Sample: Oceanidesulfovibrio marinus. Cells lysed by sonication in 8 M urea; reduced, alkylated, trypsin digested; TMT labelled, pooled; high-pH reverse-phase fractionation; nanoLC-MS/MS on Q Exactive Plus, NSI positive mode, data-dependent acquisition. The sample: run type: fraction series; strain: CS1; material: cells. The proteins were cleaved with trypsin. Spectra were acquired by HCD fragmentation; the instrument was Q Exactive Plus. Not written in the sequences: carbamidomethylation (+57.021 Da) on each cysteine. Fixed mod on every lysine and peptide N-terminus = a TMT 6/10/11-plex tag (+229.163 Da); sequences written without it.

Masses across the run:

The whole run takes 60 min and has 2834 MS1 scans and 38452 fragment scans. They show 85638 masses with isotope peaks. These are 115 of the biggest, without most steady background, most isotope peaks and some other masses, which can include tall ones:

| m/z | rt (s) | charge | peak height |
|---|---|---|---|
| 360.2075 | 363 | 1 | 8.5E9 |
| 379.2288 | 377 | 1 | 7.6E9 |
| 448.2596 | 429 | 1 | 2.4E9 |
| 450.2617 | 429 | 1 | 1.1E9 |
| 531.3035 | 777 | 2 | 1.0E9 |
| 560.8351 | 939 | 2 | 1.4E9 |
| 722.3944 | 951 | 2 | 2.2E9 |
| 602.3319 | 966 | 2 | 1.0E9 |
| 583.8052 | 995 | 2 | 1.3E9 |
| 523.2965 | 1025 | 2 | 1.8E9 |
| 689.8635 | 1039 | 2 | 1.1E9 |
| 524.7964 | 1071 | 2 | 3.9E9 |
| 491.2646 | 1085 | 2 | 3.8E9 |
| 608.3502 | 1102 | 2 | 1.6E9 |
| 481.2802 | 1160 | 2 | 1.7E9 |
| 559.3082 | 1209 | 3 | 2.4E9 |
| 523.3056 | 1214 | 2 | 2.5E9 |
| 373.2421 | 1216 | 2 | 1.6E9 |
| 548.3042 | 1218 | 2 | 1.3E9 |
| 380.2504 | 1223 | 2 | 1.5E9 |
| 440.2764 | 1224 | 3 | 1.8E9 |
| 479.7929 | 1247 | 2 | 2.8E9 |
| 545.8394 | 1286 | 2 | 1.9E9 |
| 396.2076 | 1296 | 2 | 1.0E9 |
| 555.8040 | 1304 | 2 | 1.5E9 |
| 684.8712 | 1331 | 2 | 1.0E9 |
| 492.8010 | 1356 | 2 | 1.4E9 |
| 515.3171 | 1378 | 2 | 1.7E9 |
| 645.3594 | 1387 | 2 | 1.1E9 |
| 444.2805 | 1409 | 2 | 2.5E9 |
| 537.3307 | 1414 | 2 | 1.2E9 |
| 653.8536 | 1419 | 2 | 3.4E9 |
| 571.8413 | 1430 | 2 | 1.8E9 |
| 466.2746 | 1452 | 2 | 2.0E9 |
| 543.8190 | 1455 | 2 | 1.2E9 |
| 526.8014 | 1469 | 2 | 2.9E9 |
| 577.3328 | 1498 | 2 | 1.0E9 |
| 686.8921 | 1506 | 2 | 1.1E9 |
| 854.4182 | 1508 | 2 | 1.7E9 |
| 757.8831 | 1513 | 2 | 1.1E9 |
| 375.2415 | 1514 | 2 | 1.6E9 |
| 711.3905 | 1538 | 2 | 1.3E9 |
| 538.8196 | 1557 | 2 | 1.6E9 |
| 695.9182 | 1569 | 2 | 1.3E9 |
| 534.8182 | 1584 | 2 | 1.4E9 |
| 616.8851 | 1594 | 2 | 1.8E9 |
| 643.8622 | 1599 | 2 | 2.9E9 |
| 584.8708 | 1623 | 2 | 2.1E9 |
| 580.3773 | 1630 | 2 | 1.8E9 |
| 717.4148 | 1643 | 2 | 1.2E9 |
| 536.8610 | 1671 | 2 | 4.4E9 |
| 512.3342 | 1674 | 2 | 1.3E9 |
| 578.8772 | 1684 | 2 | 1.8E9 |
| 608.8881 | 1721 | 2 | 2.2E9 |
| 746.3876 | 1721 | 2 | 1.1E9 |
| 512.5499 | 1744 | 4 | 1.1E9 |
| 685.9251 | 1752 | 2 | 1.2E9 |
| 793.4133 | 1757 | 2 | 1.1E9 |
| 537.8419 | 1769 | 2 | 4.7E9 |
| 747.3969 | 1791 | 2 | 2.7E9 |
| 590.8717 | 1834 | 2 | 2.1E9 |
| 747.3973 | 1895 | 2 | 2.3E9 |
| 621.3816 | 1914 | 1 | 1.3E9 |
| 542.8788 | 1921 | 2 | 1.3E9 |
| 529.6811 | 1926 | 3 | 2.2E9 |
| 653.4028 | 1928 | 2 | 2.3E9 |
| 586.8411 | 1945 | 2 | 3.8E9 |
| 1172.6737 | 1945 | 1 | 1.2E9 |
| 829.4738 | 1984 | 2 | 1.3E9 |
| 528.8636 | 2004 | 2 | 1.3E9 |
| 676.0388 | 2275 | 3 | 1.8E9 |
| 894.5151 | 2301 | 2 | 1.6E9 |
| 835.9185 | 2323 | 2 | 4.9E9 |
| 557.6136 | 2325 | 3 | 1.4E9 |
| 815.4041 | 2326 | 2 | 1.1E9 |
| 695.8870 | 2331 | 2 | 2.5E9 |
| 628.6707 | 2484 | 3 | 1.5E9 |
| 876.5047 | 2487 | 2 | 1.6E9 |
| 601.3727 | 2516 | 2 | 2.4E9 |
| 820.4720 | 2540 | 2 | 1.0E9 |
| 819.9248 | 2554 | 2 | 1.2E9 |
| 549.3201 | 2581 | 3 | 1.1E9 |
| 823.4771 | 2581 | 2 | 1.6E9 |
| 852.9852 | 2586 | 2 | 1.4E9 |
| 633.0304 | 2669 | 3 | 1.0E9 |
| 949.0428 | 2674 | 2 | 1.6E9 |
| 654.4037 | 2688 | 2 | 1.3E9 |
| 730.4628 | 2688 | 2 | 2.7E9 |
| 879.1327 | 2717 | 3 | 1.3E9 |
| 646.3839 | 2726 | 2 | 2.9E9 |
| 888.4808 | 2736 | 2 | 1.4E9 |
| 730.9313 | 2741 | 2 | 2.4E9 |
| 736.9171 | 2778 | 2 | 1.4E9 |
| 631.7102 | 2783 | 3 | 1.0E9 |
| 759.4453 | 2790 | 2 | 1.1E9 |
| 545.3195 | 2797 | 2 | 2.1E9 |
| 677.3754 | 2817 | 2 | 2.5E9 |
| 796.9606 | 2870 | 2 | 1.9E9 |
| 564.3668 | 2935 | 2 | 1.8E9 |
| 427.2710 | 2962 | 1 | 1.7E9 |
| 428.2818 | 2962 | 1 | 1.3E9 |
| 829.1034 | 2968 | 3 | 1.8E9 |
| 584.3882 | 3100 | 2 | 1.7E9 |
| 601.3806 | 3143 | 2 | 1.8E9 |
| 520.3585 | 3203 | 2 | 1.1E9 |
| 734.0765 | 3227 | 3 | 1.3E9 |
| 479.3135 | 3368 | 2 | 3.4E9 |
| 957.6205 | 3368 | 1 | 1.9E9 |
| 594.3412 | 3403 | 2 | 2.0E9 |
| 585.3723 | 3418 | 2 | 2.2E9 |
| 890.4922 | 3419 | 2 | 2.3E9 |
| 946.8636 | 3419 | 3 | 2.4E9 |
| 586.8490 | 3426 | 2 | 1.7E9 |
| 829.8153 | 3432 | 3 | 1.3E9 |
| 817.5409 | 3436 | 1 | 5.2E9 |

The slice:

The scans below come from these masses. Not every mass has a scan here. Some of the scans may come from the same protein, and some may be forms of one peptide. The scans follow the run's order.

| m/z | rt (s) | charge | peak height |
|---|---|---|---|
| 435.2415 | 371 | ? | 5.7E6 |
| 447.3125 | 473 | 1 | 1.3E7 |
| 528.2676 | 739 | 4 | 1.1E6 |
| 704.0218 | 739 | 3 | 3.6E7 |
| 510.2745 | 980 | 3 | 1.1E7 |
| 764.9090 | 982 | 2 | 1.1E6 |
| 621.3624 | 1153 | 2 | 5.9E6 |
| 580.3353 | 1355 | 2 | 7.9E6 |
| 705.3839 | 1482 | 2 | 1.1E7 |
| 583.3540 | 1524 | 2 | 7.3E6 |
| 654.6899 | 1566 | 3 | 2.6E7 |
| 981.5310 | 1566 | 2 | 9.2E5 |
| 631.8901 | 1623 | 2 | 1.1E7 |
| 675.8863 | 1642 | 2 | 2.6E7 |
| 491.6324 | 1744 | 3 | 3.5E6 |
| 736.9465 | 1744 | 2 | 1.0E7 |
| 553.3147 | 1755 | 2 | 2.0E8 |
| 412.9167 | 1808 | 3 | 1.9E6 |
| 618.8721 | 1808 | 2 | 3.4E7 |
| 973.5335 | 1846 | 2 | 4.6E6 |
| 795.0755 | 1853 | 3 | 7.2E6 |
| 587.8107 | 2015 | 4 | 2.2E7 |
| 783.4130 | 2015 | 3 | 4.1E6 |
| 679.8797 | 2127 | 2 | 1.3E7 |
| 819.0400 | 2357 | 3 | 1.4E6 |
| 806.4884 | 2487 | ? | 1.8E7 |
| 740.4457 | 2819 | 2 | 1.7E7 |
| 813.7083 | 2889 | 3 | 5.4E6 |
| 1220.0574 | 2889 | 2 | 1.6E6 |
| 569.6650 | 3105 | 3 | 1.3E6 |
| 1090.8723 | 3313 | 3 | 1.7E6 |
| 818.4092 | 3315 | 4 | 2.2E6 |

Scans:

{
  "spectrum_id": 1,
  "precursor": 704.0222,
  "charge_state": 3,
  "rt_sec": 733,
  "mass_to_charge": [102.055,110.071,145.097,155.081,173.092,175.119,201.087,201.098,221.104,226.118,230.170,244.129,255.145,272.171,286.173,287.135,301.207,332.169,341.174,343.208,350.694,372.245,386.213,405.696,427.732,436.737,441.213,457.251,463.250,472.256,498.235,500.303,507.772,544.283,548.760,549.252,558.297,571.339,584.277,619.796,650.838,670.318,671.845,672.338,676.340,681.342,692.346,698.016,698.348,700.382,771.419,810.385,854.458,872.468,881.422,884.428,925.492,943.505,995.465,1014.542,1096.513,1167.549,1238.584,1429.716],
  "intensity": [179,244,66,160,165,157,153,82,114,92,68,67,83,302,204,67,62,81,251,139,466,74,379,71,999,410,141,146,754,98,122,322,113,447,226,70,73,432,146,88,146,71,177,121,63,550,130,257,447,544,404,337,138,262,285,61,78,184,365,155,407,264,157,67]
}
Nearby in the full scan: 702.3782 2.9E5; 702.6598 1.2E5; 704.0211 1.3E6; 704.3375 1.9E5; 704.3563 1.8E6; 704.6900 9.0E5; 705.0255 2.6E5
Peptide call: AAQAEATAATNAEHSNAPR
Estimated confidence: confident
Source protein: Transcriptional regulator (E8L03_11425, A0ABX6NFV4)
Interpreted peaks:
| m/z | ion |
|---|---|
| 175.119 | y(1) |
| 272.171 | y(2) |
| 343.208 | y(3) |
| 457.251 | y(4) |
| 544.283 | y(5) |
| 681.342 | y(6) |
| 341.174 | y(6)++ |
| 810.385 | y(7) |
| 405.696 | y(7)++ |
| 881.422 | y(8) |
| 441.213 | y(8)++ |
| 995.465 | y(9) |
| 498.235 | y(9)++ |
| 1096.513 | y(10) |
| 548.760 | y(10)++ |
| 1167.549 | y(11) |
| 584.277 | y(11)++ |
| 1238.584 | y(12) |
| 619.796 | y(12)++ |
| 670.318 | y(13)++ |
| 301.207 | b(1) |
| 372.245 | b(2) |
| 500.303 | b(3) |
| 571.339 | b(4) |
| 700.382 | b(5) |
| 771.419 | b(6) |
| 872.468 | b(7) |
| 943.505 | b(8) |
| 1014.542 | b(9) |
| 1429.716 | b(13) |
| 884.428 | b(16)++ |
| 255.145 | y(2)-NH3 |
| 332.169 | y(6)-H2O++ |
| 854.458 | b(7)-H2O |
| 925.492 | b(8)-H2O |
| 698.016 | precursor-H2O+++ |
| 698.348 | precursor-NH3+++ |
| 145.097 | internal-AT-CO |
| 155.081 | internal-AT-H2O |
| 173.092 | internal-AT |
| 201.087 | internal-AE |
| 226.118 | internal-ATA-H2O |
| 244.129 | internal-ATA |
| 287.135 | internal-ATN |
| 102.055 | imm. E |
| 110.071 | imm. H |
| 230.170 | tag ion |

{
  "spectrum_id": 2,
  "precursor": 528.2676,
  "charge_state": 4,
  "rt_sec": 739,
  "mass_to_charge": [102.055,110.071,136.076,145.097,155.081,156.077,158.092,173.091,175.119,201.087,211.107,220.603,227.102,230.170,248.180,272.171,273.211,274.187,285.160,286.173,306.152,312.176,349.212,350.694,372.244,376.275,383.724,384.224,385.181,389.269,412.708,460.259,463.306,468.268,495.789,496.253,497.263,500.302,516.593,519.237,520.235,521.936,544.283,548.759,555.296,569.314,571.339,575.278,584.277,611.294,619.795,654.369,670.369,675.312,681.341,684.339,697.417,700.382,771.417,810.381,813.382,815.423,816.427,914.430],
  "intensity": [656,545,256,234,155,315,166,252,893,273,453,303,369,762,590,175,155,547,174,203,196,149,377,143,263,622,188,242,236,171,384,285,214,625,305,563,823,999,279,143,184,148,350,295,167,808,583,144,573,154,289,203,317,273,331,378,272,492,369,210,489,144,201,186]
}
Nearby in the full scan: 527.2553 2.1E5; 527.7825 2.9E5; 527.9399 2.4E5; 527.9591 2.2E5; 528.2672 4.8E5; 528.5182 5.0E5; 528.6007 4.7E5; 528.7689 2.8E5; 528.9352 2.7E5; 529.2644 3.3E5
Same neutral mass as scan 1, at another charge and at about the same time. Shared peaks include scan 1's y(1), y(2), y(5), y(6), y(7), y(10)++, y(11)++ and y(12)++.
Peptide call: AAQAEATAATNAEHSNAPR
Estimated confidence: confident
Source protein: Transcriptional regulator (E8L03_11425, A0ABX6NFV4)
Interpreted peaks:
| m/z | ion |
|---|---|
| 175.119 | y(1) |
| 272.171 | y(2) |
| 544.283 | y(5) |
| 681.341 | y(6) |
| 810.381 | y(7) |
| 548.759 | y(10)++ |
| 584.277 | y(11)++ |
| 619.795 | y(12)++ |
| 372.244 | b(2) |
| 500.302 | b(3) |
| 571.339 | b(4) |
| 700.382 | b(5) |
| 771.417 | b(6) |
| 158.092 | y(1)-NH3 |
| 575.278 | y(11)-H2O++ |
| 273.211 | a(1) |
| 102.055 | imm. E |
| 110.071 | imm. H |
| 230.170 | tag ion |

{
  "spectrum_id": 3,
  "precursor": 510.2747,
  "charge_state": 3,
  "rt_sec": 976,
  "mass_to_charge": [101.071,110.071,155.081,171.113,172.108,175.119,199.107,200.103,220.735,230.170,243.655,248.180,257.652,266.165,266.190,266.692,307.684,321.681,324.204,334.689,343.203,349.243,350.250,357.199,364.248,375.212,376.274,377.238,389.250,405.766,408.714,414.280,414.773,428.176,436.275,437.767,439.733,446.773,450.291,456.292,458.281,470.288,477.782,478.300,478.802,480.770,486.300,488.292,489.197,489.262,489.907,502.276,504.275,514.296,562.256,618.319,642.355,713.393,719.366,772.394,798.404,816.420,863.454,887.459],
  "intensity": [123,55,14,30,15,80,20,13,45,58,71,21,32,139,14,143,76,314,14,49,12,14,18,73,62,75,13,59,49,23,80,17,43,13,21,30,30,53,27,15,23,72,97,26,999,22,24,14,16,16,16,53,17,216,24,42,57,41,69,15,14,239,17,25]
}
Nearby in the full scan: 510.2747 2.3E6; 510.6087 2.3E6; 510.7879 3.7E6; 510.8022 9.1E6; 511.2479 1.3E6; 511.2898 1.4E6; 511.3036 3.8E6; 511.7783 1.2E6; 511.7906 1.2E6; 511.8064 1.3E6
Peptide call: FHQAPTNDTLR
Estimated confidence: confident
Source protein: histidine kinase (E8L03_15280, A0ABX6NJK1)
Interpreted peaks:
| m/z | ion |
|---|---|
| 175.119 | y(1) |
| 389.250 | y(3) |
| 504.275 | y(4) |
| 618.319 | y(5) |
| 719.366 | y(6) |
| 816.420 | y(7) |
| 408.714 | y(7)++ |
| 887.459 | y(8) |
| 377.238 | b(1) |
| 514.296 | b(2) |
| 257.652 | b(2)++ |
| 642.355 | b(3) |
| 321.681 | b(3)++ |
| 713.393 | b(4) |
| 357.199 | b(4)++ |
| 798.404 | y(7)-H2O |
| 349.243 | a(1) |
| 486.300 | a(2) |
| 428.176 | internal-PTND |
| 101.071 | imm. Q |
| 110.071 | imm. H |
| 230.170 | tag ion |

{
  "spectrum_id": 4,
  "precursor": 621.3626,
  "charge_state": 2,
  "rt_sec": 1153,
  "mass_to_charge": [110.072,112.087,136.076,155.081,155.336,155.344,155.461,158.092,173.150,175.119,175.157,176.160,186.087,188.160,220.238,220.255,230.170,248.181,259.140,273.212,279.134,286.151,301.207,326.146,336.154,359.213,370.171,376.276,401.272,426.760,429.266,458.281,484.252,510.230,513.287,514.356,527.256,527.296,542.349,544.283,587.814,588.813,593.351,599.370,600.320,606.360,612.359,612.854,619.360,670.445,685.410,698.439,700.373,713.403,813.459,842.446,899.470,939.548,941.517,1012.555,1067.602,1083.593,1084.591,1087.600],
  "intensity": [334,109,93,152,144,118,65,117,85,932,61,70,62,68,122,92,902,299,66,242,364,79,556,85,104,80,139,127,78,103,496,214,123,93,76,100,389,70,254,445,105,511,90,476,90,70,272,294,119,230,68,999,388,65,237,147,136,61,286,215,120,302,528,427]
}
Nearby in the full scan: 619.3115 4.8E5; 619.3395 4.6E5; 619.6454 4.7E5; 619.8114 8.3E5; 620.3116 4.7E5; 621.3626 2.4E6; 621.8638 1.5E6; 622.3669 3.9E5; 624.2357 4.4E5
Peptide call: AQLGVPSGQR
Estimated confidence: confident
Source protein: Cytidine deaminase (DQK91_14840, A0A6P1ZHK3)
Interpreted peaks:
| m/z | ion |
|---|---|
| 175.119 | y(1) |
| 544.283 | y(5) |
| 700.373 | y(7) |
| 813.459 | y(8) |
| 941.517 | y(9) |
| 301.207 | b(1) |
| 429.266 | b(2) |
| 542.349 | b(3) |
| 599.370 | b(4) |
| 698.439 | b(5) |
| 939.548 | b(8) |
| 1067.602 | b(9) |
| 158.092 | y(1)-NH3 |
| 286.151 | y(2)-NH3 |
| 527.256 | y(5)-NH3 |
| 273.212 | a(1) |
| 401.272 | a(2) |
| 514.356 | a(3) |
| 670.445 | a(5) |
| 612.359 | precursor-H2O++ |
| 612.854 | precursor-NH3++ |
| 186.087 | internal-GQ |
| 370.171 | internal-PSGQ |
| 112.087 | imm. R-NH3 |
| 230.170 | tag ion |

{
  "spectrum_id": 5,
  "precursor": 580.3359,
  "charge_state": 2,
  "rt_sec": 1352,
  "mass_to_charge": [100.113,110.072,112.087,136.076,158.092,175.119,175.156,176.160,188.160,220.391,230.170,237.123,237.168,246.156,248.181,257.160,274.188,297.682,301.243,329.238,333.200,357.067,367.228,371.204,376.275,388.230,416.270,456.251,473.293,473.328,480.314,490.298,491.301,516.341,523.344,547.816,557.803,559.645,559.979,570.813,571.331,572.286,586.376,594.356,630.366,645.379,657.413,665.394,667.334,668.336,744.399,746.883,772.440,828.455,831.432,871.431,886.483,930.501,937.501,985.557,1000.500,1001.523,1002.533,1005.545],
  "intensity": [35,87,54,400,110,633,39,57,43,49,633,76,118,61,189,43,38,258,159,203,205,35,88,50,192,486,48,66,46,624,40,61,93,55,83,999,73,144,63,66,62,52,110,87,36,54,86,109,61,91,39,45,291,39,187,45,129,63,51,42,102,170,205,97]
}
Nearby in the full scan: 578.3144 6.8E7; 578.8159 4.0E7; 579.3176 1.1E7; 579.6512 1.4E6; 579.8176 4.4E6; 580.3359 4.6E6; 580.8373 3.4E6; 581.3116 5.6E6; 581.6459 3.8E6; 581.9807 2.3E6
Peptide call: VSGLADNVR
Estimated confidence: confident
Source protein: Sec translocon accessory complex subunit YajC (yajC, A0A6P1ZHS1)
Interpreted peaks:
| m/z | ion |
|---|---|
| 175.119 | y(1) |
| 274.188 | y(2) |
| 388.230 | y(3) |
| 744.399 | y(7) |
| 831.432 | y(8) |
| 329.238 | b(1) |
| 416.270 | b(2) |
| 473.293 | b(3) |
| 586.376 | b(4) |
| 657.413 | b(5) |
| 772.440 | b(6) |
| 886.483 | b(7) |
| 985.557 | b(8) |
| 158.092 | y(1)-NH3 |
| 257.160 | y(2)-NH3 |
| 371.204 | y(3)-NH3 |
| 301.243 | a(1) |
| 571.331 | precursor-H2O++ |
| 112.087 | imm. R-NH3 |
| 230.170 | tag ion |

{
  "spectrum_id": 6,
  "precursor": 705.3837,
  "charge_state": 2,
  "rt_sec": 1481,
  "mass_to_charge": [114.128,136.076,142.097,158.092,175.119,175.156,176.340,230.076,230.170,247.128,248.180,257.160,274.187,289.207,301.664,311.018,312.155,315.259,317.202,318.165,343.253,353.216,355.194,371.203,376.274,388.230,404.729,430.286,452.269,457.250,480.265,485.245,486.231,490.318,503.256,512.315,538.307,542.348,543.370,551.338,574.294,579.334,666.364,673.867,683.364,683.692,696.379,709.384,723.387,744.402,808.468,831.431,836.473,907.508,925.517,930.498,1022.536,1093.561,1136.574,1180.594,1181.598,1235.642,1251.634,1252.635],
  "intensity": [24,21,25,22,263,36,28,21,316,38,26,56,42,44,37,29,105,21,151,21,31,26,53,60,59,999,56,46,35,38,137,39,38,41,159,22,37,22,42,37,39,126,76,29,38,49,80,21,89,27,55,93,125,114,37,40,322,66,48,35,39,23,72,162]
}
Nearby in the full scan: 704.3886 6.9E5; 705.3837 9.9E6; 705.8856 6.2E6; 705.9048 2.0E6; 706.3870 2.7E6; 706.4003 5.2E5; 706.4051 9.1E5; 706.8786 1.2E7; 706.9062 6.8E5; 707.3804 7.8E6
Compared with scan 5, the neutral mass is about 250.10 Da heavier. Recurring here: scan 5's y(1), y(2), y(3), y(7) and y(8). Moved by the same mass: that scan's b(1) to 579.334 (b(3) here), b(2) to 666.364 (b(4) here), b(3) to 723.387 (b(5) here), b(4) to 836.473 (b(6) here), b(5) to 907.508 (b(7) here).
Peptide call: SYVSGLADNVR
Estimated confidence: confident
Source protein: Sec translocon accessory complex subunit YajC (yajC, A0A6P1ZHS1)
Interpreted peaks:
| m/z | ion |
|---|---|
| 175.119 | y(1) |
| 274.187 | y(2) |
| 388.230 | y(3) |
| 503.256 | y(4) |
| 574.294 | y(5) |
| 744.402 | y(7) |
| 831.431 | y(8) |
| 930.498 | y(9) |
| 1093.561 | y(10) |
| 317.202 | b(1) |
| 480.265 | b(2) |
| 579.334 | b(3) |
| 666.364 | b(4) |
| 723.387 | b(5) |
| 836.473 | b(6) |
| 907.508 | b(7) |
| 1022.536 | b(8) |
| 1136.574 | b(9) |
| 1235.642 | b(10) |
| 158.092 | y(1)-NH3 |
| 257.160 | y(2)-NH3 |
| 371.203 | y(3)-NH3 |
| 485.245 | y(4)-H2O |
| 486.231 | y(4)-NH3 |
| 289.207 | a(1) |
| 452.269 | a(2) |
| 551.338 | a(3) |
| 696.379 | precursor-H2O++ |
| 230.076 | internal-DN |
| 136.076 | imm. Y |
| 230.170 | tag ion |

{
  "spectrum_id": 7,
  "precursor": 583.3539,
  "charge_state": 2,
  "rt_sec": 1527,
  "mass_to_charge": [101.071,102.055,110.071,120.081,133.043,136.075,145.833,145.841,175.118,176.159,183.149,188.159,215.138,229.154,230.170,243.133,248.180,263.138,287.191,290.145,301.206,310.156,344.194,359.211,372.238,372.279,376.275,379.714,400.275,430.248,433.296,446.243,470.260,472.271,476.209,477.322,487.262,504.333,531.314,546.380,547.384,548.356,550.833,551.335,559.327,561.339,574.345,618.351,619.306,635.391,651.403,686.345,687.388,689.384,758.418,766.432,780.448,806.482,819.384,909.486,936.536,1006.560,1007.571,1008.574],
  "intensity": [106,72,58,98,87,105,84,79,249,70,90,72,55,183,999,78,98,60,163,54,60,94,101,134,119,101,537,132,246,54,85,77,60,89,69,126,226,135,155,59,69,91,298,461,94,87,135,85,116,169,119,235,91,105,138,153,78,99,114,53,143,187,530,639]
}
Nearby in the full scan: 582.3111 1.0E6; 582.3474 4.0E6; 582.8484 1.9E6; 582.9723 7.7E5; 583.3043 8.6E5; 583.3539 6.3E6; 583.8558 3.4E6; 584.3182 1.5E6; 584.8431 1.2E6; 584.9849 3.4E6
Peptide call: GLMSATK
Estimated confidence: confident
Source protein: Sigma-54-dependent Fis family transcriptional regulator (DQK91_11415, A0A6P1ZJ91)
Interpreted peaks:
| m/z | ion |
|---|---|
| 376.275 | y(1) |
| 477.322 | y(2) |
| 548.356 | y(3) |
| 635.391 | y(4) |
| 766.432 | y(5) |
| 287.191 | b(1) |
| 400.275 | b(2) |
| 531.314 | b(3) |
| 618.351 | b(4) |
| 689.384 | b(5) |
| 372.279 | a(2) |
| 574.345 | precursor-H2O++ |
| 230.170 | tag ion |

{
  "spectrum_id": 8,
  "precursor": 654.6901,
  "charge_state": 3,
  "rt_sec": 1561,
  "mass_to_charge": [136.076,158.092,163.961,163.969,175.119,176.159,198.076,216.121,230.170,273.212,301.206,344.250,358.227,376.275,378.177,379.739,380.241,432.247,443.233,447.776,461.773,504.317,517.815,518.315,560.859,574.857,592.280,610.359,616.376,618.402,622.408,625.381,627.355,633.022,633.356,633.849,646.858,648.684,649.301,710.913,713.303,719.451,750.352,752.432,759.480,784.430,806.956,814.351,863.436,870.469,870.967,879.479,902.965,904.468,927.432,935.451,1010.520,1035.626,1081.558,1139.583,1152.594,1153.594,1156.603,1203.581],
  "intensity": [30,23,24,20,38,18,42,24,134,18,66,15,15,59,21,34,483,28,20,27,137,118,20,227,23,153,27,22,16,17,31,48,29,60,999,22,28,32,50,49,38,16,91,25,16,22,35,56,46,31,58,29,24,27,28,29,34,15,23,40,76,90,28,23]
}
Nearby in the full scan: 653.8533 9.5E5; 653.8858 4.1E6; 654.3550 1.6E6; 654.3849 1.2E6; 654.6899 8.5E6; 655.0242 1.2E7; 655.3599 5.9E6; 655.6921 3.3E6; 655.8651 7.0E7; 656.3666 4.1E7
Peptide call: KGDYIITGGGM(ox)YGR
Estimated confidence: confident
Source protein: Sec translocon accessory complex subunit YajC (yajC, A0A6P1ZHS1)
Interpreted peaks:
| m/z | ion |
|---|---|
| 175.119 | y(1) |
| 713.303 | y(7) |
| 814.351 | y(8) |
| 927.432 | y(9) |
| 1203.581 | y(11) |
| 759.480 | b(3) |
| 380.241 | b(3)++ |
| 461.773 | b(4)++ |
| 1035.626 | b(5) |
| 518.315 | b(5)++ |
| 574.857 | b(6)++ |
| 625.381 | b(7)++ |
| 710.913 | b(10)++ |
| 784.430 | b(11)++ |
| 158.092 | y(1)-NH3 |
| 378.177 | y(3)-NH3 |
| 592.280 | y(6)-CH4SO |
| 649.301 | y(7)-CH4SO |
| 750.352 | y(8)-CH4SO |
| 863.436 | y(9)-CH4SO |
| 1139.583 | y(11)-CH4SO |
| 616.376 | b(7)-H2O++ |
| 633.356 | precursor-CH4SO+++ |
| 648.684 | precursor-H2O+++ |
| 136.076 | imm. Y |
| 230.170 | tag ion |

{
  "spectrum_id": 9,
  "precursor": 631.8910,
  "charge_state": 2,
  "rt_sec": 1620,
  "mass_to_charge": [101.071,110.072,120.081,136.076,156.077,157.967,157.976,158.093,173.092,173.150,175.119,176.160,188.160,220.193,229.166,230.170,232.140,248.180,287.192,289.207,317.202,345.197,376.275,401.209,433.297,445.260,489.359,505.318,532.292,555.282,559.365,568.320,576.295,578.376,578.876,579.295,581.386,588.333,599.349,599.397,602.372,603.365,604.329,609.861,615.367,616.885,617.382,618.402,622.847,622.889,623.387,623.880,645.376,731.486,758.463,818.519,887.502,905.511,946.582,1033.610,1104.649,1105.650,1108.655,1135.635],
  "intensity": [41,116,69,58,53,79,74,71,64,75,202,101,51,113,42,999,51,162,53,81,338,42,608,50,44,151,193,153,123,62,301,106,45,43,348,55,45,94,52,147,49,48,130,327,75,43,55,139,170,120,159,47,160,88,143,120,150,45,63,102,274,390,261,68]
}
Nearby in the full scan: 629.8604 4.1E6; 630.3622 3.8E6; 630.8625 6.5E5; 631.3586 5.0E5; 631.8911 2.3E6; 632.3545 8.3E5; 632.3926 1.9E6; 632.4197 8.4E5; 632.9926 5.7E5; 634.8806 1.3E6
Peptide call: SQSLLEK
Estimated confidence: confident
Source protein: histidine kinase (E8L03_15280, A0ABX6NJK1)
Interpreted peaks:
| m/z | ion |
|---|---|
| 376.275 | y(1) |
| 505.318 | y(2) |
| 618.402 | y(3) |
| 731.486 | y(4) |
| 818.519 | y(5) |
| 946.582 | y(6) |
| 317.202 | b(1) |
| 445.260 | b(2) |
| 532.292 | b(3) |
| 645.376 | b(4) |
| 758.463 | b(5) |
| 887.502 | b(6) |
| 289.207 | a(1) |
| 617.382 | a(4) |
| 622.889 | precursor-H2O++ |
| 101.071 | imm. Q |
| 230.170 | tag ion |
| 623.387 | precursor-H2O++ M+1 |

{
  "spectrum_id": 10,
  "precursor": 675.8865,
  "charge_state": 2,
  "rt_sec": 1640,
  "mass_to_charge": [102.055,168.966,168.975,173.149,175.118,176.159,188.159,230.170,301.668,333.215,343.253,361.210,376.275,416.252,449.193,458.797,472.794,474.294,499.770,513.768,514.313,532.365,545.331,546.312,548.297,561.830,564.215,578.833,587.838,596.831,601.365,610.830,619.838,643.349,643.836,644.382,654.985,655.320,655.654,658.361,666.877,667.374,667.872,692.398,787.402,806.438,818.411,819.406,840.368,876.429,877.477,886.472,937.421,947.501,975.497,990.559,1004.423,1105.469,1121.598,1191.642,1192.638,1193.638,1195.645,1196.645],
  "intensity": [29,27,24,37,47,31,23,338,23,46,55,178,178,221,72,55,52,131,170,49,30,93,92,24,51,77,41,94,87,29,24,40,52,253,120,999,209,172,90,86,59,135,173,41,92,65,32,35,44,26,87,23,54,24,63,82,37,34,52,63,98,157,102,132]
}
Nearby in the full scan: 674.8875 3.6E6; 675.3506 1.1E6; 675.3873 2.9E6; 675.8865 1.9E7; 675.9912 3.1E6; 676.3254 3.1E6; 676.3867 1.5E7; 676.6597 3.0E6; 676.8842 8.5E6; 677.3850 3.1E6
Peptide call: MLANCGVK
Estimated confidence: confident
Source protein: Cytidine deaminase (DQK91_14840, A0A6P1ZHK3)
Interpreted peaks:
| m/z | ion |
|---|---|
| 376.275 | y(1) |
| 532.365 | y(3) |
| 692.398 | y(4) |
| 806.438 | y(5) |
| 877.477 | y(6) |
| 990.559 | y(7) |
| 361.210 | b(1) |
| 474.294 | b(2) |
| 545.331 | b(3) |
| 819.406 | b(5) |
| 876.429 | b(6) |
| 975.497 | b(7) |
| 333.215 | a(1) |
| 947.501 | a(7) |
| 666.877 | precursor-H2O++ |
| 667.374 | precursor-NH3++ |
| 230.170 | tag ion |
| 667.872 | precursor-NH3++ M+1 |

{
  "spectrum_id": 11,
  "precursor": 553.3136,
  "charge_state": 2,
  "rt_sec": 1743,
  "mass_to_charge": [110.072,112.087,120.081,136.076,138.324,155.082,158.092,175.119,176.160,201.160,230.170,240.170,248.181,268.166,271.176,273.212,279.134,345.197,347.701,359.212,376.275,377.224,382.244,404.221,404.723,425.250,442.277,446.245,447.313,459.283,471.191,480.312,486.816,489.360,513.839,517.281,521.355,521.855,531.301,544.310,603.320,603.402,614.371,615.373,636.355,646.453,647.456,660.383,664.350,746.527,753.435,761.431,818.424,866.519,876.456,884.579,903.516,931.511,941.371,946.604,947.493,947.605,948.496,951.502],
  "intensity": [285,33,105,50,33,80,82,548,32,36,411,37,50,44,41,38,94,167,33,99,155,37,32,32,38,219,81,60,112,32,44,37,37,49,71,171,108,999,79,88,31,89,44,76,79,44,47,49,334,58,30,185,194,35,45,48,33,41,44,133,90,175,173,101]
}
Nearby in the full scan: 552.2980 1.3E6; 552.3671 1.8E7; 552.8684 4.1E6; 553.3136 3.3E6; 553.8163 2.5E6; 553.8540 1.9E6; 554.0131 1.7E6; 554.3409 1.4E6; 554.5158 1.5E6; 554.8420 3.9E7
Peptide call: DTAFPGIR
Estimated confidence: confident
Source protein: Uncharacterized protein (E8L03_00545, A0ABX6ND53)
Interpreted peaks:
| m/z | ion |
|---|---|
| 175.119 | y(1) |
| 442.277 | y(4) |
| 660.383 | y(6) |
| 761.431 | y(7) |
| 345.197 | b(1) |
| 446.245 | b(2) |
| 517.281 | b(3) |
| 664.350 | b(4) |
| 818.424 | b(6) |
| 931.511 | b(7) |
| 158.092 | y(1)-NH3 |
| 271.176 | y(2)-NH3 |
| 425.250 | y(4)-NH3 |
| 636.355 | a(4) |
| 903.516 | a(7) |
| 544.310 | precursor-H2O++ |
| 268.166 | internal-PGI |
| 112.087 | imm. R-NH3 |
| 120.081 | imm. F |
| 230.170 | tag ion |

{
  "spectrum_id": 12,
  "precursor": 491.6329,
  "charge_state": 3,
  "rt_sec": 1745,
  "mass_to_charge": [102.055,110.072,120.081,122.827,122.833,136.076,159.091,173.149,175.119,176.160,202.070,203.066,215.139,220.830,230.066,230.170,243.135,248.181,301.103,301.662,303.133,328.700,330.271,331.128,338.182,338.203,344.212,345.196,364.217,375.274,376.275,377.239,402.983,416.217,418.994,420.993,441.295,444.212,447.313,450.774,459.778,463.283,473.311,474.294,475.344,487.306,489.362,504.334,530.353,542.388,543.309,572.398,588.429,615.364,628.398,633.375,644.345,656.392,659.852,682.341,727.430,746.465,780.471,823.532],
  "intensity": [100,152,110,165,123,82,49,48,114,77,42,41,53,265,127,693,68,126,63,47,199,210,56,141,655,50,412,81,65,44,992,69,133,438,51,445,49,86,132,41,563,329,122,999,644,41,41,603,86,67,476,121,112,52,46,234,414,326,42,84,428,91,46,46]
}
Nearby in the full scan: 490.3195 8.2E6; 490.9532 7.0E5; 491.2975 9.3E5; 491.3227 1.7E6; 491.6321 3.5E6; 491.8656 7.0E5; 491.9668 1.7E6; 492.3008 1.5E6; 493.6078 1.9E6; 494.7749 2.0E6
Peptide call: AAGNLALEGAK
Estimated confidence: confident
Source protein: DUF4445 domain-containing protein (E8L03_19025, A0ABX6NJQ4)
Interpreted peaks:
| m/z | ion |
|---|---|
| 376.275 | y(1) |
| 447.313 | y(2) |
| 504.334 | y(3) |
| 633.375 | y(4) |
| 746.465 | y(5) |
| 543.309 | b(4) |
| 656.392 | b(5) |
| 727.430 | b(6) |
| 487.306 | y(3)-NH3 |
| 615.364 | y(4)-H2O |
| 628.398 | a(5) |
| 102.055 | imm. E |
| 230.170 | tag ion |

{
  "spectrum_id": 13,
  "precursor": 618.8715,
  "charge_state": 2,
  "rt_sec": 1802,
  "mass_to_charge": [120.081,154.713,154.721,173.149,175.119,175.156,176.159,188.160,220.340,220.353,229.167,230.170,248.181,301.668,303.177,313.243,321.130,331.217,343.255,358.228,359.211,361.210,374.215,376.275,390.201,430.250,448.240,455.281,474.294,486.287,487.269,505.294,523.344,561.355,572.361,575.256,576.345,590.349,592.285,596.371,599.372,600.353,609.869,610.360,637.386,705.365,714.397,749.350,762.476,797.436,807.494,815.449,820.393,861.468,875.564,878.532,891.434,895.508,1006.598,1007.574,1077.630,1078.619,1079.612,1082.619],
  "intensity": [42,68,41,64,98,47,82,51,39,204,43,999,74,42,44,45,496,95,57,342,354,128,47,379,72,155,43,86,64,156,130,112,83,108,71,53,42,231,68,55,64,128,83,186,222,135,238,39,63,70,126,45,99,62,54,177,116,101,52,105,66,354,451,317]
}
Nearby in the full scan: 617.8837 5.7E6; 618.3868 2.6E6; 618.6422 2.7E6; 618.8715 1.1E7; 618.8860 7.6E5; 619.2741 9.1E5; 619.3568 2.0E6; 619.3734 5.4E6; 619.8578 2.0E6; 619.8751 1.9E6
Peptide call: EAGINFK
Estimated confidence: confident
Source protein: Cytidine deaminase (DQK91_14840, A0A6P1ZHK3)
Interpreted peaks:
| m/z | ion |
|---|---|
| 376.275 | y(1) |
| 523.344 | y(2) |
| 637.386 | y(3) |
| 807.494 | y(5) |
| 878.532 | y(6) |
| 359.211 | b(1) |
| 430.250 | b(2) |
| 487.269 | b(3) |
| 600.353 | b(4) |
| 714.397 | b(5) |
| 861.468 | b(6) |
| 331.217 | a(1) |
| 572.361 | a(4) |
| 609.869 | precursor-H2O++ |
| 610.360 | precursor-NH3++ |
| 120.081 | imm. F |
| 230.170 | tag ion |

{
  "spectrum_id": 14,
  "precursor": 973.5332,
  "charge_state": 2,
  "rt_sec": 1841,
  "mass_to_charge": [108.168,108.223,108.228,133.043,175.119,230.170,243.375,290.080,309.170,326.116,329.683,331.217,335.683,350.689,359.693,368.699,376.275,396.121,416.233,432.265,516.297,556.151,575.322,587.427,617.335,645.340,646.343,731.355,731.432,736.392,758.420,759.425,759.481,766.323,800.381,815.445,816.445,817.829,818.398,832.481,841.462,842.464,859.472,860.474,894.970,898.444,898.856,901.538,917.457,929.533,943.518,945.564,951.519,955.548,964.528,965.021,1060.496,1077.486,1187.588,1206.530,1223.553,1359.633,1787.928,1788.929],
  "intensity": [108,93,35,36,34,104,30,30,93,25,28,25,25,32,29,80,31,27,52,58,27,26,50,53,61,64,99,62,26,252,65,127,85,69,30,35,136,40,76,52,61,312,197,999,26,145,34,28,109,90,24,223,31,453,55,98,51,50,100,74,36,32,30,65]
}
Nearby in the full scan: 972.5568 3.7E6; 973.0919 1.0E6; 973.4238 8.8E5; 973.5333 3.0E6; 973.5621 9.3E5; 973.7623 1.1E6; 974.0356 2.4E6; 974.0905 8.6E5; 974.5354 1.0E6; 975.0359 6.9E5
Compared with scan 8, this peptide measures about 16.00 Da lighter. Recurring here: that scan's b(3) and y(1). Moved by the same mass: that scan's y(11) to 1187.588.
Peptide call: KGDYIITGGGMYGR
Estimated confidence: possible
Source protein: Sec translocon accessory complex subunit YajC (yajC, A0A6P1ZHS1), if the peptide is right
Interpreted peaks:
| m/z | ion |
|---|---|
| 175.119 | y(1) |
| 1187.588 | y(11) |
| 1359.633 | y(13) |
| 587.427 | b(1) |
| 759.481 | b(3) |
| 964.528 | precursor-H2O++ |
| 965.021 | precursor-NH3++ |
| 230.170 | tag ion |

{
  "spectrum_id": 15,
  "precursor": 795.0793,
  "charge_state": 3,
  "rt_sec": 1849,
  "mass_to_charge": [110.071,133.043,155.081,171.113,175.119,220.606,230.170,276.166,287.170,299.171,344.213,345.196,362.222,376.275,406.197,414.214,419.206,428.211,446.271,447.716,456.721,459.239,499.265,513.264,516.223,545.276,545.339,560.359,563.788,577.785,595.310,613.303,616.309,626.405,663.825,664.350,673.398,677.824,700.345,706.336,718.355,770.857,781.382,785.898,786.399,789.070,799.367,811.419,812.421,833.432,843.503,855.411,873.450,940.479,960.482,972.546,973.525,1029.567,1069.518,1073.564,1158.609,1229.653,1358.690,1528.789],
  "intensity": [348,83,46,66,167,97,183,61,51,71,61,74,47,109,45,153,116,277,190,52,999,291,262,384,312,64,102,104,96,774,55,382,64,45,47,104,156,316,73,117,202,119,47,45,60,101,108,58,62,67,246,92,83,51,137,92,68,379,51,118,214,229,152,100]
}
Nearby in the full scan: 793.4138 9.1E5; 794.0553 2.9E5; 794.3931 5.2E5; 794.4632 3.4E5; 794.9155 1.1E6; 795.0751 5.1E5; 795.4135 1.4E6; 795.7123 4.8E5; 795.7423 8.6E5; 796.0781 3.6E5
Peptide call: no reliable match

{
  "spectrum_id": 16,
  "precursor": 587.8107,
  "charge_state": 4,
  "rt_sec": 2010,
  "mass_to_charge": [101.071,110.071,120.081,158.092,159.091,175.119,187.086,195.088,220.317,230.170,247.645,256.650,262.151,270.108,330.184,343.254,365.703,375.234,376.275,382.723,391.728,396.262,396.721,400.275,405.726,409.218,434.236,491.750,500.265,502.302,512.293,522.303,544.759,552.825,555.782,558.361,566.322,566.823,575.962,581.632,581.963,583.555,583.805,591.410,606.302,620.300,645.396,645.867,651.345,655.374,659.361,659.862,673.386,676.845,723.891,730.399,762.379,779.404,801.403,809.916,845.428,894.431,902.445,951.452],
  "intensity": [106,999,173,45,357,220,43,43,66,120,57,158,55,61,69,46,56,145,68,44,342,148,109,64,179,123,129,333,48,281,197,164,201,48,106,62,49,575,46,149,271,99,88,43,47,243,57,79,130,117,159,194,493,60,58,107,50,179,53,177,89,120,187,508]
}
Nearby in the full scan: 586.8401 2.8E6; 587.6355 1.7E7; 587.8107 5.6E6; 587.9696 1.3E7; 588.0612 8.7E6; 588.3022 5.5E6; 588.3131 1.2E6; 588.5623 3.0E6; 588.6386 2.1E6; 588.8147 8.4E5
Peptide call: FGKPDEWQGDAFHTVR
Estimated confidence: confident
Source protein: Uncharacterized protein (E8L03_00545, A0ABX6ND53)
Interpreted peaks:
| m/z | ion |
|---|---|
| 175.119 | y(1) |
| 375.234 | y(3) |
| 512.293 | y(4) |
| 256.650 | y(4)++ |
| 659.361 | y(5) |
| 330.184 | y(5)++ |
| 730.399 | y(6) |
| 365.703 | y(6)++ |
| 845.428 | y(7) |
| 902.445 | y(8) |
| 396.262 | b(3)++ |
| 502.302 | b(5)++ |
| 566.823 | b(6)++ |
| 659.862 | b(7)++ |
| 723.891 | b(8)++ |
| 809.916 | b(10)++ |
| 158.092 | y(1)-NH3 |
| 247.645 | y(4)-H2O++ |
| 651.345 | b(7)-NH3++ |
| 801.403 | b(10)-NH3++ |
| 583.555 | precursor-NH3++++ |
| 101.071 | imm. Q |
| 110.071 | imm. H |
| 120.081 | imm. F |
| 159.091 | imm. W |
| 230.170 | tag ion |
| 583.805 | precursor-NH3++++ M+1 |

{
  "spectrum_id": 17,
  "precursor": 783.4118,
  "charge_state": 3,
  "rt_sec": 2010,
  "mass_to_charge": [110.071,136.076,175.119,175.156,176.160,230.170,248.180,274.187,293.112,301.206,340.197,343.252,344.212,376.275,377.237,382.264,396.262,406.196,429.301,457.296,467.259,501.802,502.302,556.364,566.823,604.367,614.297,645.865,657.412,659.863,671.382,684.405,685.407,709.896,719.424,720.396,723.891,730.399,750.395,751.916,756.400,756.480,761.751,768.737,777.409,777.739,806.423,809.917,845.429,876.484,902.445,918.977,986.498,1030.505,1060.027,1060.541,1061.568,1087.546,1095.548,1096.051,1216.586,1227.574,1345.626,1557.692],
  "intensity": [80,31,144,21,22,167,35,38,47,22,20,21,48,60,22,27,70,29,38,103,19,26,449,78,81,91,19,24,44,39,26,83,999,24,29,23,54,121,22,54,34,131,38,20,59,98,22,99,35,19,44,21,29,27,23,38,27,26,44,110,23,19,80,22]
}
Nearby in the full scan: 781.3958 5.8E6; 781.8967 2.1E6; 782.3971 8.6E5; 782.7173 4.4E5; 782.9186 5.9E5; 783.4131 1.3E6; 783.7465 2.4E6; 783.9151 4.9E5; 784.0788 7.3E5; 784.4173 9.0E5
The same neutral mass as scan 16, in a different charge state and at about the same time. Shared peaks include that scan's b(6)++, b(7)++, b(8)++, b(10)++, y(1), y(6), y(7) and y(8).
Peptide call: FGKPDEWQGDAFHTVR
Estimated confidence: confident
Source protein: Uncharacterized protein (E8L03_00545, A0ABX6ND53)
Interpreted peaks:
| m/z | ion |
|---|---|
| 175.119 | y(1) |
| 274.187 | y(2) |
| 730.399 | y(6) |
| 845.429 | y(7) |
| 902.445 | y(8) |
| 1030.505 | y(9) |
| 1216.586 | y(10) |
| 1345.626 | y(11) |
| 1557.692 | y(13) |
| 986.498 | y(15)++ |
| 377.237 | b(1) |
| 396.262 | b(3)++ |
| 502.302 | b(5)++ |
| 566.823 | b(6)++ |
| 659.863 | b(7)++ |
| 723.891 | b(8)++ |
| 809.917 | b(10)++ |
| 918.977 | b(12)++ |
| 1087.546 | b(15)++ |
| 777.409 | precursor-H2O+++ |
| 777.739 | precursor-NH3+++ |
| 110.071 | imm. H |
| 230.170 | tag ion |

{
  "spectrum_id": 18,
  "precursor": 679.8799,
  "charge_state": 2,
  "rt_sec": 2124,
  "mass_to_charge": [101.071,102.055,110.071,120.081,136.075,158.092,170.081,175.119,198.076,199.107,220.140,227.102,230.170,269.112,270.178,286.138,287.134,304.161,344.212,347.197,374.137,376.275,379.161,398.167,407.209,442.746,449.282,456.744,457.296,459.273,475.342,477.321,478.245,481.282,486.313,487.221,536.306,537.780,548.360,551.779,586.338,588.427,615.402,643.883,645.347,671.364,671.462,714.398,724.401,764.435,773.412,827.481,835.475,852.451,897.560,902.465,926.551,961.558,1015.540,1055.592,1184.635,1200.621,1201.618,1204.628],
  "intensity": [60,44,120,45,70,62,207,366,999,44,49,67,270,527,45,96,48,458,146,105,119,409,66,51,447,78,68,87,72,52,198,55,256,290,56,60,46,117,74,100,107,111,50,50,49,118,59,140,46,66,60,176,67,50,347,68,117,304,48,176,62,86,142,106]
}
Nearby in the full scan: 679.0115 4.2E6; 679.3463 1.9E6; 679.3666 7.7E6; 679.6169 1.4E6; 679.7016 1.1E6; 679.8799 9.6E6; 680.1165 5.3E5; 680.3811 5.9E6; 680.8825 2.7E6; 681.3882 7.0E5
Peptide call: NLEQLVEER
Estimated confidence: confident
Source protein: histidine kinase (E8L03_15280, A0ABX6NJK1)
Interpreted peaks:
| m/z | ion |
|---|---|
| 175.119 | y(1) |
| 304.161 | y(2) |
| 773.412 | y(6) |
| 1015.540 | y(8) |
| 344.212 | b(1) |
| 457.296 | b(2) |
| 586.338 | b(3) |
| 714.398 | b(4) |
| 827.481 | b(5) |
| 926.551 | b(6) |
| 1055.592 | b(7) |
| 1184.635 | b(8) |
| 158.092 | y(1)-NH3 |
| 287.134 | y(2)-NH3 |
| 671.364 | precursor-NH3++ |
| 101.071 | imm. Q |
| 102.055 | imm. E |
| 230.170 | tag ion |

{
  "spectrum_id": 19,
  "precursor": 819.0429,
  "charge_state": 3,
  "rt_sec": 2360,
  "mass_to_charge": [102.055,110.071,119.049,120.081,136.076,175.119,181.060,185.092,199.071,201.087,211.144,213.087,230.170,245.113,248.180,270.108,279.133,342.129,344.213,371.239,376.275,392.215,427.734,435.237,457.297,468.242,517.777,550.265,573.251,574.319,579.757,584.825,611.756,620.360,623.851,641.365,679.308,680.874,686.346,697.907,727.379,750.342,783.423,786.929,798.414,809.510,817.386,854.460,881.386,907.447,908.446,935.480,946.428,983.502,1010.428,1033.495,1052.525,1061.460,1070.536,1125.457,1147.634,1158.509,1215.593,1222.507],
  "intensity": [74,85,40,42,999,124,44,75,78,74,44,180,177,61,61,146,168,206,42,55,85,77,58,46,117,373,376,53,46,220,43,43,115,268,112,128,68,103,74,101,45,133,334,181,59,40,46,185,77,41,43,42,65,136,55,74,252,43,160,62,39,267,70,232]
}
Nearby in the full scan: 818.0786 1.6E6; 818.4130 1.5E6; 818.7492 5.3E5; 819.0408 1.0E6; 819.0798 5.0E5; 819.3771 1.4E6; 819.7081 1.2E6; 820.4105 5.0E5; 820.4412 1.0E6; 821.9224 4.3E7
Peptide call: NIYYAESYPDEMAEDM(ox)LR
Estimated confidence: confident
Source protein: Cytidine deaminase (DQK91_14840, A0A6P1ZHK3)
Interpreted peaks:
| m/z | ion |
|---|---|
| 175.119 | y(1) |
| 435.237 | y(3) |
| 550.265 | y(4) |
| 679.308 | y(5) |
| 750.342 | y(6) |
| 881.386 | y(7) |
| 1010.428 | y(8) |
| 1125.457 | y(9) |
| 1222.507 | y(10) |
| 611.756 | y(10)++ |
| 344.213 | b(1) |
| 457.297 | b(2) |
| 620.360 | b(3) |
| 783.423 | b(4) |
| 854.460 | b(5) |
| 983.502 | b(6) |
| 1070.536 | b(7) |
| 371.239 | y(3)-CH4SO |
| 686.346 | y(6)-CH4SO |
| 817.386 | y(7)-CH4SO |
| 946.428 | y(8)-CH4SO |
| 1061.460 | y(9)-CH4SO |
| 1158.509 | y(10)-CH4SO |
| 579.757 | y(10)-CH4SO++ |
| 1052.525 | b(7)-H2O |
| 1215.593 | b(8)-H2O |
| 185.092 | internal-PD-CO |
| 201.087 | internal-AE |
| 213.087 | internal-PD |
| 342.129 | internal-PDE |
| 102.055 | imm. E |
| 136.076 | imm. Y |
| 230.170 | tag ion |

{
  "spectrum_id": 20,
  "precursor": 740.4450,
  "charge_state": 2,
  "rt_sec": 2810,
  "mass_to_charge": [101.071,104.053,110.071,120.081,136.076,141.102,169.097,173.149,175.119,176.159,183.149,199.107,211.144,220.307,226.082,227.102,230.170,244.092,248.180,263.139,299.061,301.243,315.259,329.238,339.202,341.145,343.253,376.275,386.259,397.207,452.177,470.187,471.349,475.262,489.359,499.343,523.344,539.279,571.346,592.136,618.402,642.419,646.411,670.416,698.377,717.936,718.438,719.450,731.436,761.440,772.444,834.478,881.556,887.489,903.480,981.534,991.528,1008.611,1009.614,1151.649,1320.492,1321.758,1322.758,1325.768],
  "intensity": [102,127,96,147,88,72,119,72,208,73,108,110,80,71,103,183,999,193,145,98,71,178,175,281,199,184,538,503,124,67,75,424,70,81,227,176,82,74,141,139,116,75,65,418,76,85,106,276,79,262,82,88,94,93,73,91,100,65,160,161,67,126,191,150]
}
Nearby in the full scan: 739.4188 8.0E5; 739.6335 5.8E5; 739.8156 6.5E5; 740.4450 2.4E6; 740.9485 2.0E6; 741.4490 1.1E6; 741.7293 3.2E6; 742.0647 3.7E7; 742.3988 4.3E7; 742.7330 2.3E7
Peptide call: VGLFDTELK
Estimated confidence: confident
Source protein: Glycosyltransferase (E8L03_01585, A0ABX6NAS3)
Interpreted peaks:
| m/z | ion |
|---|---|
| 376.275 | y(1) |
| 489.359 | y(2) |
| 618.402 | y(3) |
| 719.450 | y(4) |
| 834.478 | y(5) |
| 981.534 | y(6) |
| 1151.649 | y(8) |
| 329.238 | b(1) |
| 386.259 | b(2) |
| 499.343 | b(3) |
| 646.411 | b(4) |
| 761.440 | b(5) |
| 991.528 | b(7) |
| 301.243 | a(1) |
| 471.349 | a(3) |
| 731.436 | precursor-H2O++ |
| 120.081 | imm. F |
| 230.170 | tag ion |

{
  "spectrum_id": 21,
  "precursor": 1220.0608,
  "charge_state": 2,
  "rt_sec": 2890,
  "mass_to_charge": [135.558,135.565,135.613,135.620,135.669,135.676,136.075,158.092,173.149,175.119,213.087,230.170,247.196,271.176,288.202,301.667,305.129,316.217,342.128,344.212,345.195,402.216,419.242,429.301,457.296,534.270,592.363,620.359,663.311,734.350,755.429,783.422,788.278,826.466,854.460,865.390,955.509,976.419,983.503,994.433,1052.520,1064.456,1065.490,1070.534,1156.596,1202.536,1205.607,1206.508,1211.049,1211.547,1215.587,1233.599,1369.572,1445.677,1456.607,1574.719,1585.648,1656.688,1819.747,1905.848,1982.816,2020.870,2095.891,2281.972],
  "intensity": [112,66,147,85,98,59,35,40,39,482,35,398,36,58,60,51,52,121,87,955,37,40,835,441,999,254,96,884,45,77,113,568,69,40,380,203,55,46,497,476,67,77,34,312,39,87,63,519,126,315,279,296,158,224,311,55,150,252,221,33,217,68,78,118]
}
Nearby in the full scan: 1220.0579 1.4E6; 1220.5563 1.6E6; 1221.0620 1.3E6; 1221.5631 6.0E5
Relative to scan 19, this peptide measures about 16.00 Da lighter. Shared peaks include that scan's b(1), b(2), b(3), b(4), b(5), b(6), b(7) and y(1). Moved by the same mass: scan 19's y(3) to 419.242, y(4) to 534.270, y(5) to 663.311, y(6) to 734.350, y(7) to 865.390.
Peptide call: NIYYAESYPDEMAEDMLR
Estimated confidence: confident
Source protein: Cytidine deaminase (DQK91_14840, A0A6P1ZHK3)
Interpreted peaks:
| m/z | ion |
|---|---|
| 175.119 | y(1) |
| 288.202 | y(2) |
| 419.242 | y(3) |
| 534.270 | y(4) |
| 663.311 | y(5) |
| 734.350 | y(6) |
| 865.390 | y(7) |
| 994.433 | y(8) |
| 1206.508 | y(10) |
| 1369.572 | y(11) |
| 1456.607 | y(12) |
| 1585.648 | y(13) |
| 1656.688 | y(14) |
| 1819.747 | y(15) |
| 1982.816 | y(16) |
| 2095.891 | y(17) |
| 344.212 | b(1) |
| 457.296 | b(2) |
| 620.359 | b(3) |
| 783.422 | b(4) |
| 854.460 | b(5) |
| 983.503 | b(6) |
| 1070.534 | b(7) |
| 1233.599 | b(8) |
| 1445.677 | b(10) |
| 1574.719 | b(11) |
| 1905.848 | b(14) |
| 2020.870 | b(15) |
| 158.092 | y(1)-NH3 |
| 271.176 | y(2)-NH3 |
| 402.216 | y(3)-NH3 |
| 976.419 | y(8)-H2O |
| 1052.520 | b(7)-H2O |
| 1215.587 | b(8)-H2O |
| 316.217 | a(1) |
| 429.301 | a(2) |
| 592.363 | a(3) |
| 755.429 | a(4) |
| 826.466 | a(5) |
| 955.509 | a(6) |
| 1205.607 | a(8) |
| 1211.049 | precursor-H2O++ |
| 1211.547 | precursor-NH3++ |
| 213.087 | internal-PD |
| 342.128 | internal-PDE |
| 136.075 | imm. Y |
| 230.170 | tag ion |

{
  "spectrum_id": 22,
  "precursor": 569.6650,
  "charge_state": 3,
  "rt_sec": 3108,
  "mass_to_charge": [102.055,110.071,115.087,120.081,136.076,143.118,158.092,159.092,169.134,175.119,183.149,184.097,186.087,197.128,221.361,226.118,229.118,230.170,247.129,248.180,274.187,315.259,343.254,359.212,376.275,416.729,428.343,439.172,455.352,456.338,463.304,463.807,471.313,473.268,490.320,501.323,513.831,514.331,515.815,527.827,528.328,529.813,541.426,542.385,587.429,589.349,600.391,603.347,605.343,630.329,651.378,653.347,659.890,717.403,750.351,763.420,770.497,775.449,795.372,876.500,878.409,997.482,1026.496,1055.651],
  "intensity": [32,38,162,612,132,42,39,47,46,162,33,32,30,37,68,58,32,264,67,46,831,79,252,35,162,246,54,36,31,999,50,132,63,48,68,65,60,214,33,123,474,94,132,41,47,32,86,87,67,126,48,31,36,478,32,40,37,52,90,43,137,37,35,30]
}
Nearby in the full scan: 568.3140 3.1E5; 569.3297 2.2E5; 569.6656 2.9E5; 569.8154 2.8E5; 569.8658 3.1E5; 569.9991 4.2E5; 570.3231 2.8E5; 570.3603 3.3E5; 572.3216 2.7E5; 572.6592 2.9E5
Peptide call: SRPFDIIFLDVR
Estimated confidence: confident
Source protein: Sigma-54-dependent Fis family transcriptional regulator (DQK91_11415, A0A6P1ZJ91)
Interpreted peaks:
| m/z | ion |
|---|---|
| 175.119 | y(1) |
| 274.187 | y(2) |
| 359.212 | b(4)++ |
| 416.729 | b(5)++ |
| 473.268 | b(6)++ |
| 529.813 | b(7)++ |
| 603.347 | b(8)++ |
| 659.890 | b(9)++ |
| 717.403 | b(10)++ |
| 158.092 | y(1)-NH3 |
| 651.378 | b(9)-NH3++ |
| 120.081 | imm. F |
| 230.170 | tag ion |

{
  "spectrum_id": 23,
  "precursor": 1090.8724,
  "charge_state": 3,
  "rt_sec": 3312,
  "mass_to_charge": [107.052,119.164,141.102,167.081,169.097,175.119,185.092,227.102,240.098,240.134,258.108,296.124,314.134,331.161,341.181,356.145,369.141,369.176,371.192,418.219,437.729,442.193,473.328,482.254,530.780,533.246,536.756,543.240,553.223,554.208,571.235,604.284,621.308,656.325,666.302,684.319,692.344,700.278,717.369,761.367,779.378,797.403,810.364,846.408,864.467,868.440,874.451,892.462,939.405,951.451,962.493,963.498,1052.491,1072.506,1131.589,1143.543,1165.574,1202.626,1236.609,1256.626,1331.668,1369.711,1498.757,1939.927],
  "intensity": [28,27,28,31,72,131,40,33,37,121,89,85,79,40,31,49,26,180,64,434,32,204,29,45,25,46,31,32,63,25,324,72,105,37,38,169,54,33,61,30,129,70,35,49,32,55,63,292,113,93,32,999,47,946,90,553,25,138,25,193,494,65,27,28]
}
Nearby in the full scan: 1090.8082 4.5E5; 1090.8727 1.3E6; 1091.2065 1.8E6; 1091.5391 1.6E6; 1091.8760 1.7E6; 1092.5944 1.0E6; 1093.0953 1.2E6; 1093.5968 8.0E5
Peptide call: FEDASLAPAAEPSEQELLAPEEIADGWR
Estimated confidence: confident
Source protein: DUF4445 domain-containing protein (E8L03_19025, A0ABX6NJQ4)
Interpreted peaks:
| m/z | ion |
|---|---|
| 175.119 | y(1) |
| 418.219 | y(3) |
| 533.246 | y(4) |
| 604.284 | y(5) |
| 717.369 | y(6) |
| 846.408 | y(7) |
| 1072.506 | y(9) |
| 536.756 | y(9)++ |
| 1143.543 | y(10) |
| 1256.626 | y(11) |
| 1369.711 | y(12) |
| 1498.757 | y(13) |
| 1939.927 | y(17) |
| 621.308 | b(3) |
| 692.344 | b(4) |
| 779.378 | b(5) |
| 892.462 | b(6) |
| 963.498 | b(7) |
| 1131.589 | b(9) |
| 1202.626 | b(10) |
| 1331.668 | b(11) |
| 761.367 | b(5)-H2O |
| 874.451 | b(6)-H2O |
| 864.467 | a(6) |
| 141.102 | internal-AP-CO |
| 167.081 | internal-PS-H2O |
| 169.097 | internal-AP |
| 185.092 | internal-PS |
| 227.102 | internal-EP |
| 240.098 | internal-EQ-H2O |
| 240.134 | internal-APA |
| 258.108 | internal-EQ |
| 296.124 | internal-EPS-H2O |
| 314.134 | internal-EPS |
| 356.145 | internal-PEE |
| 369.176 | internal-PAAE |
| 371.192 | internal-QEL |
| 442.193 | internal-PSEQ |
| 571.235 | internal-PSEQE |
| 684.319 | internal-PSEQEL |

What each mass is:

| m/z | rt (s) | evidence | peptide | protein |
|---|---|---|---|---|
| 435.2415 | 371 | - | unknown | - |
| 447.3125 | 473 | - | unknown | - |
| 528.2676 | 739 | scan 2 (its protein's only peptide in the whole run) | AAQAEATAATNAEHSNAPR | Transcriptional regulator (A0ABX6NFV4) (rests on one peptide) |
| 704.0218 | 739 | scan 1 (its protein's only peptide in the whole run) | AAQAEATAATNAEHSNAPR | Transcriptional regulator (A0ABX6NFV4) (rests on one peptide) |
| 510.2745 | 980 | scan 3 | FHQAPTNDTLR | histidine kinase (A0ABX6NJK1) |
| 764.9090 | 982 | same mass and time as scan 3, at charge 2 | FHQAPTNDTLR | histidine kinase (A0ABX6NJK1) |
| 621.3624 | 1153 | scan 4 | AQLGVPSGQR | Cytidine deaminase (A0A6P1ZHK3) |
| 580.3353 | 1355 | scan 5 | VSGLADNVR | yajC |
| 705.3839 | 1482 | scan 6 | SYVSGLADNVR | yajC |
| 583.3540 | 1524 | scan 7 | GLMSATK | Sigma-54-dependent Fis family transcriptional regulator (A0A6P1ZJ91) |
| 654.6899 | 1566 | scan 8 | KGDYIITGGGM(ox)YGR | yajC |
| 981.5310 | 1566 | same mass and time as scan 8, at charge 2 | KGDYIITGGGM(ox)YGR | yajC |
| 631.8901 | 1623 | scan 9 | SQSLLEK | histidine kinase (A0ABX6NJK1) |
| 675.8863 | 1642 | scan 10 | MLANCGVK | Cytidine deaminase (A0A6P1ZHK3) |
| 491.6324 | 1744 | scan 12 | AAGNLALEGAK | DUF4445 domain-containing protein (A0ABX6NJQ4) |
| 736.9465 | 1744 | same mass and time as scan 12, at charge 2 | AAGNLALEGAK | DUF4445 domain-containing protein (A0ABX6NJQ4) |
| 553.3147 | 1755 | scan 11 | DTAFPGIR | Uncharacterized protein (A0ABX6ND53) |
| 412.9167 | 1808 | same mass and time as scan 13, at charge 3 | EAGINFK | Cytidine deaminase (A0A6P1ZHK3) |
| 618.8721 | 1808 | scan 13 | EAGINFK | Cytidine deaminase (A0A6P1ZHK3) |
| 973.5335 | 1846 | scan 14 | KGDYIITGGGMYGR (uncertain) | yajC, if the peptide is right |
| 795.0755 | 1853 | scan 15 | unknown | - |
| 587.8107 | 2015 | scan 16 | FGKPDEWQGDAFHTVR | Uncharacterized protein (A0ABX6ND53) |
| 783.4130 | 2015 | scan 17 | FGKPDEWQGDAFHTVR | Uncharacterized protein (A0ABX6ND53) |
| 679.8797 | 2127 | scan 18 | NLEQLVEER | histidine kinase (A0ABX6NJK1) |
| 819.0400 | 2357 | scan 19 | NIYYAESYPDEMAEDM(ox)LR | Cytidine deaminase (A0A6P1ZHK3) |
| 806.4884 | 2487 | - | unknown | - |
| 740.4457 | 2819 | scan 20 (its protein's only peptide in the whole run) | VGLFDTELK | Glycosyltransferase (A0ABX6NAS3) (rests on one peptide) |
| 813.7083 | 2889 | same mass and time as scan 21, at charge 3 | NIYYAESYPDEMAEDMLR | Cytidine deaminase (A0A6P1ZHK3) |
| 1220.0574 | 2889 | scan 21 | NIYYAESYPDEMAEDMLR | Cytidine deaminase (A0A6P1ZHK3) |
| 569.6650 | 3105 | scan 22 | SRPFDIIFLDVR | Sigma-54-dependent Fis family transcriptional regulator (A0A6P1ZJ91) |
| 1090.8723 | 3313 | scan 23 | FEDASLAPAAEPSEQELLAPEEIADGWR | DUF4445 domain-containing protein (A0ABX6NJQ4) |
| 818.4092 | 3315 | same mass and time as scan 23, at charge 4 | FEDASLAPAAEPSEQELLAPEEIADGWR | DUF4445 domain-containing protein (A0ABX6NJQ4) |

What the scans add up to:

- Scans 3, 9 and 18: 3 peptides of histidine kinase (E8L03_15280, A0ABX6NJK1). These scans cover residues 512-527 and 732-742 of its 803 residues.
- Scans 4, 10, 13, 19 and 21: 4 peptides of Cytidine deaminase (DQK91_14840, A0A6P1ZHK3). These scans cover residues 61-70 and 112-144 of its 160 residues.
- Scans 5, 6 and 8: 3 peptides of Sec translocon accessory complex subunit YajC (yajC, A0A6P1ZHS1). These scans cover residues 62-75 and 99-109 of its 122 residues. Scan 14 may belong here too.
- Scans 7 and 22: 2 peptides of Sigma-54-dependent Fis family transcriptional regulator (DQK91_11415, A0A6P1ZJ91). These scans cover residues 43-54 and 438-444 of its 473 residues.
- Scans 11, 16 and 17: 2 peptides of Uncharacterized protein (E8L03_00545, A0ABX6ND53). These scans cover residues 80-87 and 128-143 of its 218 residues.
- Scans 12 and 23: 2 peptides of DUF4445 domain-containing protein (E8L03_19025, A0ABX6NJQ4). These scans cover residues 52-79 and 495-505 of its 551 residues.